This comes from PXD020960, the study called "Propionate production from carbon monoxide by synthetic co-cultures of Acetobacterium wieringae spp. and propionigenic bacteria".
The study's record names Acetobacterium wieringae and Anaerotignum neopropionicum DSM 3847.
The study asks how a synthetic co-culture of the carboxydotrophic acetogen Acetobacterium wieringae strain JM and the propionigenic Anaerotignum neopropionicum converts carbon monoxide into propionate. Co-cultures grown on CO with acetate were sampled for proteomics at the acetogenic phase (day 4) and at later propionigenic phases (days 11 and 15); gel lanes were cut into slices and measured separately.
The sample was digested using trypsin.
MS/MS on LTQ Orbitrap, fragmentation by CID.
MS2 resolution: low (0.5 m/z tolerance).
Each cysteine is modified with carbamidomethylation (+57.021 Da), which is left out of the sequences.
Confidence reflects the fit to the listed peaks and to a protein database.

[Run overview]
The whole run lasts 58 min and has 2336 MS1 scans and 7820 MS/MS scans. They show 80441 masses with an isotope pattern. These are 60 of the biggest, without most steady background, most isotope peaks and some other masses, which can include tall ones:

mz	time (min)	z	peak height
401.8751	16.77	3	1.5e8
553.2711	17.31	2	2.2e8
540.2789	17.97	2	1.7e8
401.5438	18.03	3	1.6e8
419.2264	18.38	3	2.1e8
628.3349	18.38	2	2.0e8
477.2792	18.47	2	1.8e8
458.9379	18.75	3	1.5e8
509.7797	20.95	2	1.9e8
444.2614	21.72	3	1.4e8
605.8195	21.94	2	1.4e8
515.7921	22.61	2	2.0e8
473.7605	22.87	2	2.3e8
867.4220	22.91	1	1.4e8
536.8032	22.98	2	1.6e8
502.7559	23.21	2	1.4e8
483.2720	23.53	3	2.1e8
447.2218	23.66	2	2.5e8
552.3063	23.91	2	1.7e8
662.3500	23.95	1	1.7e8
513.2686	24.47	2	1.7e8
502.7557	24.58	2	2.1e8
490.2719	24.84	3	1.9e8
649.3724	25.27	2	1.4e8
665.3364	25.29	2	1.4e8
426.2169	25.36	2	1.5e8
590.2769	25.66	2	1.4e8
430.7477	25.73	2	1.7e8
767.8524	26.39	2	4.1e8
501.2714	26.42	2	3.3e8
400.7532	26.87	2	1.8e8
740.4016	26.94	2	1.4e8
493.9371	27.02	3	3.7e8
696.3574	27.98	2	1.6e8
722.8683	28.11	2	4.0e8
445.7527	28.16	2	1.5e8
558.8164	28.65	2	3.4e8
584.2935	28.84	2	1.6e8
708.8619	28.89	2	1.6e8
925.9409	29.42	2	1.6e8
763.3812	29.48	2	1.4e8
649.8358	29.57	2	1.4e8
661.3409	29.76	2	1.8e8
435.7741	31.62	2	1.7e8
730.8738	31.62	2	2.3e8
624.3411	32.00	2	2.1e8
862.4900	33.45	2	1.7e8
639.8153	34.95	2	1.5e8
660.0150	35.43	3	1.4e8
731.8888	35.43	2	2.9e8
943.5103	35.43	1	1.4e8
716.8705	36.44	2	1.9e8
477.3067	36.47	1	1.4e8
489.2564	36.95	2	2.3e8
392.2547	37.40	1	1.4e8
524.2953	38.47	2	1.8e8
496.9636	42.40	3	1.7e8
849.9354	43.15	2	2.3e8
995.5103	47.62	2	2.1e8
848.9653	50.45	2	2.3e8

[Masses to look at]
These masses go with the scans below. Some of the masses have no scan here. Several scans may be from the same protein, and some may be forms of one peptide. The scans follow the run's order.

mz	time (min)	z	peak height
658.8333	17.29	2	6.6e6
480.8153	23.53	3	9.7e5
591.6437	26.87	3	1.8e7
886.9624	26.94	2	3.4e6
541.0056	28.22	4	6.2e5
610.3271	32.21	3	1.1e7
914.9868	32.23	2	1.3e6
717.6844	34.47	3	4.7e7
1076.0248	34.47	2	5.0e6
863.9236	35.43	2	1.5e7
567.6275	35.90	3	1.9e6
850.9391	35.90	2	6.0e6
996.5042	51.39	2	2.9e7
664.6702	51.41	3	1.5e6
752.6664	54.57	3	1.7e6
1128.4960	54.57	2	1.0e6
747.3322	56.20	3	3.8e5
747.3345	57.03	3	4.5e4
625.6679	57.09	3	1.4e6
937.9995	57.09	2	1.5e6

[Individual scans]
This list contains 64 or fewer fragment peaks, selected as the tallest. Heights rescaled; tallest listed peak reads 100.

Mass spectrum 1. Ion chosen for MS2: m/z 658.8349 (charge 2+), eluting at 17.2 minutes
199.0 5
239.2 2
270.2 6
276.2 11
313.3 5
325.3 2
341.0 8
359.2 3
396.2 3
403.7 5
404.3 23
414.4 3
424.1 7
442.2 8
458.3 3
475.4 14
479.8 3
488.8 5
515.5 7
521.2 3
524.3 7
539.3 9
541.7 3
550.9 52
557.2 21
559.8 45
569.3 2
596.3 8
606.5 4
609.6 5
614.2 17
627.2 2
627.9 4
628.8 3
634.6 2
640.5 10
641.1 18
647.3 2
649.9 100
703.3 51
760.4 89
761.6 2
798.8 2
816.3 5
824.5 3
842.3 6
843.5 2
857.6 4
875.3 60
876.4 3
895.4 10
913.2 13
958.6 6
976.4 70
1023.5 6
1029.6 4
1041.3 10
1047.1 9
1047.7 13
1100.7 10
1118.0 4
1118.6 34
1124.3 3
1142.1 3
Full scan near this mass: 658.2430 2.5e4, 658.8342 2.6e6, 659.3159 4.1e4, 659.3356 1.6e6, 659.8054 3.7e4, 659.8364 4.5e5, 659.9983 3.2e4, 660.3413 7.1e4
Identified fragments: 649.9: prec-H2O++, 760.4: y7, 976.4: y9, 875.3: y8, 550.9: y11-H2O++, 703.3: y6, 559.8: y11++, 1118.6: y11, 404.3: y3, 557.2: b6, 614.2: b7, 475.4: y4, 913.2: b10, 1047.7: y10, 276.2: y2, 895.4: b10-H2O, 1041.3: b11, 539.3: b6-H2O, 442.2: b5, 596.3: b7-H2O, 341.0: b4, 524.3: y10++, 424.1: b5-H2O, 270.2: b3, 1023.5: b11-H2O, 842.3: b9, 488.8: y9++, 313.3: a4, 199.0: b2, 414.4: a5, 876.4: y8 M+1, 458.3: y4-NH3, 843.5: b9 M+1
Ranked matches:
1. VVAATDGPMAQTR (confident)
Source protein: Elongation factor Tu (tuf, A0A136WDQ3, Anaerotignum neopropionicum)

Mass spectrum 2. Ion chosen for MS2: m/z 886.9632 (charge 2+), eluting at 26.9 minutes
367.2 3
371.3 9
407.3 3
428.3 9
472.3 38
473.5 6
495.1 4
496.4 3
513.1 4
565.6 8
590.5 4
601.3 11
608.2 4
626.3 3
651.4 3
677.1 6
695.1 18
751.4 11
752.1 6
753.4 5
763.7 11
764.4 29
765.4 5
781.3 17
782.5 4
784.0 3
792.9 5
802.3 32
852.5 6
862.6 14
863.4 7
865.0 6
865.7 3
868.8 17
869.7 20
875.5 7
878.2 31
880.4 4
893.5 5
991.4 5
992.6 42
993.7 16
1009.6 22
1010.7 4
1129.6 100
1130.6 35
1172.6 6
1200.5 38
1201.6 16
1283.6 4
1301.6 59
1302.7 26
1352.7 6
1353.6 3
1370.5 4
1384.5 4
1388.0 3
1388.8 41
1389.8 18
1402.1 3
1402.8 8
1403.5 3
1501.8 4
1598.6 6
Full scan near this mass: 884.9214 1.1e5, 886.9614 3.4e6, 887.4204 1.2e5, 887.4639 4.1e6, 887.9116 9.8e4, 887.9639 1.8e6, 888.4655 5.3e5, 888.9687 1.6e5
Identified fragments: 1129.6: y9, 1301.6: y11, 992.6: y8, 1388.8: y12, 1200.5: y10, 472.3: y4 or b5, 1130.6: y9 M+1, 802.3: y14++, 878.2: prec-H2O++, 764.4: y6, 1302.7: y11 M+1, 1009.6: b10, 695.1: y12++, 1389.8: y12 M+1, 781.3: b8, 993.7: y8 M+1, 1201.6: y10 M+1, 862.6: b9-H2O, 601.3: y5 or y10++, 751.4: y13++, 371.3: y3, 1402.8: b13, 565.6: y9++, 875.5: y7-H2O, 852.5: a9, 1172.6: b11, 893.5: y7, 765.4: y6 M+1, 753.4: a8, 1501.8: y13, 1010.7: b10 M+1, 880.4: b9, 626.3: b7-H2O, 367.2: b4-H2O
Ranked matches:
1. GITISTAHVEYETPVR (confident)
Source protein: Elongation factor Tu (tuf, A0A136WDQ3, Anaerotignum neopropionicum)

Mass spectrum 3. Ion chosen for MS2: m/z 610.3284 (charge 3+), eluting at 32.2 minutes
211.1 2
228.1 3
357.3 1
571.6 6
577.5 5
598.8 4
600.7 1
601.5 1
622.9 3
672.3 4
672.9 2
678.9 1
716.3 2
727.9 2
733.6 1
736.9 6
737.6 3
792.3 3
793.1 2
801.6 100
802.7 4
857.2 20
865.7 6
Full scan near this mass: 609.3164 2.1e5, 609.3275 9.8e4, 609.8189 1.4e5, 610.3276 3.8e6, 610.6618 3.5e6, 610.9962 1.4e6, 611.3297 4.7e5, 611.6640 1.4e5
Identified fragments: 801.6: y14++, 736.9: y13++, 865.7: y15++, 577.5: y15+++, 228.1: b2, 622.9: y11++, 211.1: b2-NH3, 357.3: b3
Ranked matches:
1. VQEEVEIVGLAEETRK (probable)
Source protein: Elongation factor Tu (tuf, A0A136WDQ3, Anaerotignum neopropionicum)

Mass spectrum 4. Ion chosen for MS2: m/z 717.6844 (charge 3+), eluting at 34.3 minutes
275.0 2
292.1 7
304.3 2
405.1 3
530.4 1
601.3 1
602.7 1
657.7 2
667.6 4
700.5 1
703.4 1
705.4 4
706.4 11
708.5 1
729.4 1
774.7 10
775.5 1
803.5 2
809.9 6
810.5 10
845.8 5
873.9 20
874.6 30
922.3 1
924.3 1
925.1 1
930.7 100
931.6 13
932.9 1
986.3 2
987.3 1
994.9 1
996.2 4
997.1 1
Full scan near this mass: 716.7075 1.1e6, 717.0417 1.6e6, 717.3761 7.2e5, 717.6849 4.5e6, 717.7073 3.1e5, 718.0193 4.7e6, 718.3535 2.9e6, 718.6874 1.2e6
Identified fragments: 930.7: y17++, 873.9: y16++, 774.7: y13++, 292.1: b2, 809.9: y14++, 845.8: y15++, 667.6: y11++, 405.1: b3
Ranked matches:
1. YQLGAAVDFDNIDKAPEER (confident)
Source protein: Elongation factor Tu (tuf, A0A136WDQ3, Anaerotignum neopropionicum)

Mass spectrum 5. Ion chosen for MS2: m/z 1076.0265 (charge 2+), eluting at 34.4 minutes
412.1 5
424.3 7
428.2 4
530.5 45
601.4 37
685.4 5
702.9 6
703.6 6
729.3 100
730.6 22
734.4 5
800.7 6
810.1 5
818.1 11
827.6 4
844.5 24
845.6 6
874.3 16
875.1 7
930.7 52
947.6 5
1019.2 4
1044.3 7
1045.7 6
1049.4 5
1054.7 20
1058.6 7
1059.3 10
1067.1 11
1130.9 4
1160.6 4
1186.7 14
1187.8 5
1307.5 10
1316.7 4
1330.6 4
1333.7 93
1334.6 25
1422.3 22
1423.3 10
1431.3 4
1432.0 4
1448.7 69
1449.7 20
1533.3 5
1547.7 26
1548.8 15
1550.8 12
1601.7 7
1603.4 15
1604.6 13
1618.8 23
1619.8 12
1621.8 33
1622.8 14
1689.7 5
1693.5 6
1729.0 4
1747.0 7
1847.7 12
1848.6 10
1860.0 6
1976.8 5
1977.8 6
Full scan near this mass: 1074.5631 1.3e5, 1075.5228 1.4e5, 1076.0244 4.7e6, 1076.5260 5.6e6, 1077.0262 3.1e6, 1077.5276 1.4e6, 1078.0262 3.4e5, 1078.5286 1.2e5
The same neutral mass as scan 4, at another charge and at about the same time. The peaks in common include that scan's y14++, y16++ and y17++.
Identified fragments: 729.3: y6, 1333.7: y11, 1448.7: y12, 930.7: y17++, 530.5: y4, 601.4: y5, 1621.8: b15, 1547.7: y13, 1334.6: y11 M+1, 844.5: y7, 1618.8: y14, 1449.7: y12 M+1, 874.3: y16++, 1548.8: y13 M+1, 1186.7: y10, 1622.8: b15 M+1, 1847.7: b17, 1550.8: b14, 1619.8: y14 M+1, 1067.1: prec-H2O++, 1307.5: b12, 1848.6: b17 M+1, 1747.0: y16, 1601.7: y14-NH3, 703.6: b7, 1977.8: b18 M+1, 1860.0: y17, 947.6: b9-H2O, 1976.8: b18, 685.4: b7-H2O, 1689.7: y15, 1187.8: y10 M+1, 810.1: y14++, 827.6: y7-NH3, 1729.0: y16-H2O, 1316.7: y11-NH3
Ranked matches:
1. YQLGAAVDFDNIDKAPEER (confident)
Source protein: Elongation factor Tu (tuf, A0A136WDQ3, Anaerotignum neopropionicum)

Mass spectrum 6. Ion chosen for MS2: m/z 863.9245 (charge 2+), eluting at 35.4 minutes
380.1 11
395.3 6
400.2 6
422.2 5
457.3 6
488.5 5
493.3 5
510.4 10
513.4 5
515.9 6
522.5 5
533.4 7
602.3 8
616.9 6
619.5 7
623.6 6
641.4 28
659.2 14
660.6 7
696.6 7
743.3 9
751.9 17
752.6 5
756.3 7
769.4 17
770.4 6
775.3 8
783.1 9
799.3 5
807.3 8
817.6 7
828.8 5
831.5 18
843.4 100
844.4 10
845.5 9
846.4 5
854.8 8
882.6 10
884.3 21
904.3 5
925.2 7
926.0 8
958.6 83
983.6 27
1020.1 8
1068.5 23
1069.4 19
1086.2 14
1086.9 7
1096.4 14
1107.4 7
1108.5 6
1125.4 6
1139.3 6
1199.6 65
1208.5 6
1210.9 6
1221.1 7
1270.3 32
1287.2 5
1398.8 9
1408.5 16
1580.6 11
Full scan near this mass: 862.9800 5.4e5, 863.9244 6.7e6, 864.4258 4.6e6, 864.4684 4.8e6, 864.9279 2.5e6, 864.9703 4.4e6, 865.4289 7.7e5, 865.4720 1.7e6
Identified fragments: 843.4: y8, 958.6: y9, 1199.6: y11, 1270.3: y12, 641.4: b7, 1068.5: b11, 884.3: b9, 1069.4: b11 M+1, 769.4: b8, 1408.5: b14, 659.2: y6, 1086.2: y10, 1580.6: b16, 844.4: y8 M+1, 510.4: b6-H2O, 783.1: y15-H2O++, 1398.8: y13, 854.8: prec-H2O++, 602.3: y5, 1107.4: b12-H2O, 756.3: y14++, 457.3: b5, 1125.4: b12, 770.4: b8 M+1, 422.2: y8++
Ranked matches:
1. GSALQALQDPSGPWGDK (confident)
Source protein: Elongation factor Tu (tuf, A0A136WDQ3, Anaerotignum neopropionicum)

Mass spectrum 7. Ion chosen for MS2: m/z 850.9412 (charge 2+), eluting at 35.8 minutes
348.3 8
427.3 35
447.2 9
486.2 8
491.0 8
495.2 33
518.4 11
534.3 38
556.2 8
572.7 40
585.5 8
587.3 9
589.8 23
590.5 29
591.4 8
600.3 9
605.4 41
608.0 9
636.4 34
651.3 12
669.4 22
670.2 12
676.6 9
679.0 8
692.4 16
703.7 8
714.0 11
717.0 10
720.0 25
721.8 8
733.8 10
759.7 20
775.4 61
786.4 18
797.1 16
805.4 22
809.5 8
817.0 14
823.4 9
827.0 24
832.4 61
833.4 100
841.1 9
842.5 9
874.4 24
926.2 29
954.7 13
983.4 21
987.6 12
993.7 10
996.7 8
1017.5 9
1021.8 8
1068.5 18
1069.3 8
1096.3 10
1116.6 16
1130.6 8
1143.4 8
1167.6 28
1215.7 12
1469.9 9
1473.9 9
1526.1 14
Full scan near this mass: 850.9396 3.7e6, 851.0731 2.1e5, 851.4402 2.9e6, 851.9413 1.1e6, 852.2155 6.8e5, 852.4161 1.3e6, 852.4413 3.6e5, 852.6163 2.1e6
Identified fragments: 775.4: y7, 605.4: y5, 534.3: y4, 1167.6: b11, 874.4: y8, 983.4: b9, 1116.6: y10, 987.6: y9, 1215.7: y11, 714.0: b6, 587.3: y5-H2O, 486.2: b4, 809.5: b7-H2O, 585.5: b5
Ranked matches:
1. VQEEVEIVGLAEETR (confident)
Source protein: Elongation factor Tu (tuf, A0A136WDQ3, Anaerotignum neopropionicum)

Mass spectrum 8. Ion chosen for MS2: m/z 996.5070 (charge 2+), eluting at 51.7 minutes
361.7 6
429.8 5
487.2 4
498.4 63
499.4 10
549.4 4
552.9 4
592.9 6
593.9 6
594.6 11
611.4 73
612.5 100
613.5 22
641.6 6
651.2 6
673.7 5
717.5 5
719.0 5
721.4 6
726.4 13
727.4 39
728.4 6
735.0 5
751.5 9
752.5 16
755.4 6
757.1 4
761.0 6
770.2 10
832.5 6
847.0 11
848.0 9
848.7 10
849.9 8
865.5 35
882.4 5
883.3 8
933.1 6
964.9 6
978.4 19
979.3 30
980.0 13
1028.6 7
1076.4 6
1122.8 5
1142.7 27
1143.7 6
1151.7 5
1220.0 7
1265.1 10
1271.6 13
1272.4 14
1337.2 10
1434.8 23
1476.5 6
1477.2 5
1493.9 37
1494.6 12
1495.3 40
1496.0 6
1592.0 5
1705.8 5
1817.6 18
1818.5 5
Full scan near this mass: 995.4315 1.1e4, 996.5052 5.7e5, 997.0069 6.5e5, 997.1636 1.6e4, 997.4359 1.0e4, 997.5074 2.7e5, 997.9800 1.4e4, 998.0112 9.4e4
Identified fragments: 611.4: y5, 498.4: y4 or y9++, 1142.7: y10, 1434.8: y12, 1271.6: y11, 726.4: y6, 1494.6: b13, 832.5: b7-H2O, 1143.7: y10 M+1, 721.4: b6, 1076.4: b9-H2O, 1151.7: b10, 882.4: y15++
Ranked matches:
1. DLLSEYEFPGDDIPIIR (confident)
Source protein: Elongation factor Tu (tuf, A0A136WDQ3, Anaerotignum neopropionicum)

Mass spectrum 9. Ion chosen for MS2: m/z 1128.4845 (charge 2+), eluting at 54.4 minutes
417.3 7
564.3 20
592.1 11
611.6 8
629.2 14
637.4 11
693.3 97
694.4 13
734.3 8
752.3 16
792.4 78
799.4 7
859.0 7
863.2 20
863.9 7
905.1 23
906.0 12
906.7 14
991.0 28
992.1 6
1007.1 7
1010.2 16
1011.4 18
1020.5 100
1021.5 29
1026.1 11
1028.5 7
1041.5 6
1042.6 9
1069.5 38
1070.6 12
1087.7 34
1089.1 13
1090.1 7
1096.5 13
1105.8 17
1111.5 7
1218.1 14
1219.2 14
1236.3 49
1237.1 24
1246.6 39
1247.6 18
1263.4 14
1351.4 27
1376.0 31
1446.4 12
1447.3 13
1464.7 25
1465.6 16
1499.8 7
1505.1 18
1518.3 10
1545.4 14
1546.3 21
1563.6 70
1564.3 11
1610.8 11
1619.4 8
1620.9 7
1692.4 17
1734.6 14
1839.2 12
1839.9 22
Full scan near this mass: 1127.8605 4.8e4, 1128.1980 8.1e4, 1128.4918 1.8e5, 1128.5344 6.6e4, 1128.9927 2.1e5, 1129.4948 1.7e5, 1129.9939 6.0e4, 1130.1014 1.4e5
Identified fragments: 1020.5: y8, 693.3: y5, 792.4: y6, 1563.6: b13, 1236.3: b10, 1246.6: y10, 1376.0: y11, 1021.5: y8 M+1, 991.0: y16++, 1351.4: b11, 1464.7: b12, 1237.1: b10 M+1, 1839.9: b15, 863.2: b7-H2O, 564.3: y4, 1247.6: y10 M+1, 1692.4: b14, 1465.6: b12 M+1, 1010.2: b8, 752.3: b6, 1734.6: y14, 694.4: y5 M+1, 637.4: b5, 734.3: b6-H2O, 859.0: y14-H2O++, 417.3: y3
Ranked matches:
1. CDM[Oxidation]VDDEELLDLVEM[Oxidation]EIR (confident)
Source protein: Elongation factor Tu (tuf, A0A136WDQ3, Anaerotignum neopropionicum)

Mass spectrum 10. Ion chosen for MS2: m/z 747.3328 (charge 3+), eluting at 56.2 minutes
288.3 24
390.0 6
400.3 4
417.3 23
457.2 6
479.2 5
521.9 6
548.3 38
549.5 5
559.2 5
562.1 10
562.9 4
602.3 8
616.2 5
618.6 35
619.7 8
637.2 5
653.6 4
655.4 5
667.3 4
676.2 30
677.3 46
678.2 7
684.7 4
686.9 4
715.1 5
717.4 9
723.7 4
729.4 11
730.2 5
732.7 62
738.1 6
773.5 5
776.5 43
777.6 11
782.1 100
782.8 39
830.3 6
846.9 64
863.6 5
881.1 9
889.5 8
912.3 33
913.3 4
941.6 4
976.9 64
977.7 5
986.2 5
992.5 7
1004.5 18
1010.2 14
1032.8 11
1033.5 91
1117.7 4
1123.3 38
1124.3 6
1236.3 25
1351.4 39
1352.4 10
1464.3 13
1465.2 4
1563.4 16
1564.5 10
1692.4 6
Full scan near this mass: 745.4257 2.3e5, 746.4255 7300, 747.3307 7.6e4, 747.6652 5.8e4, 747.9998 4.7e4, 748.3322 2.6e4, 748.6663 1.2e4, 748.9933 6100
Compared with scan 9, this peptide measures about 15.98 Da lighter. Recurring here: scan 9's b5, b8, b10, b11, b12, b13 and y3. Shifted by that mass: scan 9's y4 to 548.3, y5 to 677.3, y6 to 776.5, y8 to 1004.5.
Identified fragments: 782.1: b13++, 1033.5: b17++, 976.9: b16++, 846.9: b14++, 732.7: b12++, 677.3: y5, 776.5: y6, 1351.4: b11, 548.3: y4, 1123.3: b9, 618.6: b10++, 912.3: b15++, 676.2: b11++, 1236.3: b10, 288.3: y2, 417.3: y3, 1004.5: y8, 1563.4: b13, 1010.2: b8, 1464.3: b12, 777.6: y6 M+1, 562.1: b9++, 1564.5: b13 M+1, 1352.4: b11 M+1, 881.1: b7, 889.5: y7, 678.2: y5 M+1, 1124.3: b9 M+1, 616.2: y10++, 549.5: y4 M+1, 773.5: b13-H2O++, 637.2: b5, 559.2: y9++, 667.3: b11-H2O++, 1117.7: y9, 400.3: y3-NH3, 723.7: b12-H2O++, 1465.2: b12 M+1
Ranked matches:
1. CDM[Oxidation]VDDEELLDLVEMEIR (confident)
Source protein: Elongation factor Tu (tuf, A0A136WDQ3, Anaerotignum neopropionicum)

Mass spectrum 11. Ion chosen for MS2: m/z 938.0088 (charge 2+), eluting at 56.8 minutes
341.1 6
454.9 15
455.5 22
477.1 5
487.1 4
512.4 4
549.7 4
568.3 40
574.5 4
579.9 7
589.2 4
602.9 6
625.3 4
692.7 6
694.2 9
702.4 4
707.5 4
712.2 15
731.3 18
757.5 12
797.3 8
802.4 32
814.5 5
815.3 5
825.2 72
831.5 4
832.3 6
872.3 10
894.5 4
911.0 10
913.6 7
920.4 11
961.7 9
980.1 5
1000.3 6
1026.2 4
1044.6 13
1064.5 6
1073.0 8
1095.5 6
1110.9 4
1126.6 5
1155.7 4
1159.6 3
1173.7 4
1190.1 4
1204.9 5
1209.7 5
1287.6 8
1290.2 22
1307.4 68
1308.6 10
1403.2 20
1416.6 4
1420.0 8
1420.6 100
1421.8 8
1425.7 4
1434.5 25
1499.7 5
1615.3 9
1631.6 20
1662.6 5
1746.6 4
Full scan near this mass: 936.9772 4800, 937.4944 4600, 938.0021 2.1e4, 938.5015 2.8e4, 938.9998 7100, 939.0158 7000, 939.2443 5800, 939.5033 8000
Identified fragments: 1420.6: b12, 1307.4: b11, 568.3: y5, 802.4: y7, 1434.5: y12, 1631.6: b14, 731.3: y6, 454.9: y4, 1044.6: y9, 1308.6: b11 M+1, 1287.6: y11, 341.1: y3-NH3, 1126.6: b10-H2O, 1499.7: b13-H2O, 1662.6: y14, 702.4: b6, 831.5: b7, 1155.7: y10-H2O, 1416.6: y12-H2O, 1173.7: y10
Ranked matches:
1. IVDLFNEIEAYIPNPK (probable)
Source protein: Elongation factor Tu (tuf, A0A136WDQ3, Anaerotignum neopropionicum)

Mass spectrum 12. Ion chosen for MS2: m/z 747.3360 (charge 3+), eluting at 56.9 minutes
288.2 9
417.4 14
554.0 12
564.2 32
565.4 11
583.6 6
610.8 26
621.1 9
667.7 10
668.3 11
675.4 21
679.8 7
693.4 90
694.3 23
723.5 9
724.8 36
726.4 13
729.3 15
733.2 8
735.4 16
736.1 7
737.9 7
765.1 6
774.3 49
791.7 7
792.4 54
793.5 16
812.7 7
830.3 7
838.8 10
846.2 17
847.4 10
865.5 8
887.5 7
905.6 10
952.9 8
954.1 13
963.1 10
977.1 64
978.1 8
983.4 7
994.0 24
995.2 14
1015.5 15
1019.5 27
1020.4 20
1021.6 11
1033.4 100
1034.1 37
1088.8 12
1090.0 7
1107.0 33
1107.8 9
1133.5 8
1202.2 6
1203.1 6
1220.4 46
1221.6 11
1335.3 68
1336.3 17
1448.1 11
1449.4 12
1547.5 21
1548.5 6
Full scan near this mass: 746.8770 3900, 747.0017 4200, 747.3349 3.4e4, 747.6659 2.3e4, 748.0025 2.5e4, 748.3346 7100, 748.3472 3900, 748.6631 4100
The same precursor as scan 10. A modification may sit on another residue here, which would move the fragments between the two sites. Recurring here: scan 10's b16++, b17++, y2 and y3.
Identified fragments: 1033.4: b17++, 693.4: y5, 1335.3: b11, 977.1: b16++, 792.4: y6, 774.3: b13++, 1220.4: b10, 724.8: b12++, 564.2: y4, 610.8: b10++, 994.0: b8, 694.3: y5 M+1, 1547.5: b13, 1336.3: b11 M+1, 793.5: y6 M+1, 417.4: y3, 554.0: b9++, 1221.6: b10 M+1, 668.3: b11++, 565.4: y4 M+1, 905.6: y7, 838.8: b14++, 621.1: b5, 288.2: y2, 1133.5: y9, 983.4: y16++, 887.5: y7-H2O, 736.1: b6, 765.1: b13-H2O++, 1548.5: b13 M+1
Ranked matches:
1. CDMVDDEELLDLVEM[Oxidation]EIR (confident)
Source protein: Elongation factor Tu (tuf, A0A136WDQ3, Anaerotignum neopropionicum)

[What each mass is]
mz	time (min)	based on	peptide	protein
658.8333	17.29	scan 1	VVAATDGPMAQTR	tuf
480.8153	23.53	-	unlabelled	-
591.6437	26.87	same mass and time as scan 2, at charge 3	GITISTAHVEYETPVR	tuf
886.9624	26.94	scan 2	GITISTAHVEYETPVR	tuf
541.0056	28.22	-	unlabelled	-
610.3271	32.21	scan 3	VQEEVEIVGLAEETRK	tuf
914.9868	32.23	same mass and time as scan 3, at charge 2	VQEEVEIVGLAEETRK	tuf
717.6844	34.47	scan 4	YQLGAAVDFDNIDKAPEER	tuf
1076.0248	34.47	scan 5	YQLGAAVDFDNIDKAPEER	tuf
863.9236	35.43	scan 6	GSALQALQDPSGPWGDK	tuf
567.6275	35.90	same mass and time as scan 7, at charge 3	VQEEVEIVGLAEETR	tuf
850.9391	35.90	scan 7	VQEEVEIVGLAEETR	tuf
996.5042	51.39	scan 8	DLLSEYEFPGDDIPIIR	tuf
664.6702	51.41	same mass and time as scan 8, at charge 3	DLLSEYEFPGDDIPIIR	tuf
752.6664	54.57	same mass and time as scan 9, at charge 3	CDM[Oxidation]VDDEELLDLVEM[Oxidation]EIR	tuf
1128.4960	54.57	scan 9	CDM[Oxidation]VDDEELLDLVEM[Oxidation]EIR	tuf
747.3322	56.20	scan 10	CDM[Oxidation]VDDEELLDLVEMEIR	tuf
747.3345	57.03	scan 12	CDMVDDEELLDLVEM[Oxidation]EIR	tuf
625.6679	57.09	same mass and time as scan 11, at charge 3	IVDLFNEIEAYIPNPK	tuf
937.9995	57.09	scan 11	IVDLFNEIEAYIPNPK	tuf

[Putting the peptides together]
- Scans 1, 2, 3, 4, 5, 6, 7, 8, 9, 10, 11 and 12: 9 peptides of Elongation factor Tu (tuf, A0A136WDQ3, Anaerotignum neopropionicum). These scans cover residues 40-58, 61-76, 106-118, 139-206 and 241-256 of its 397 residues.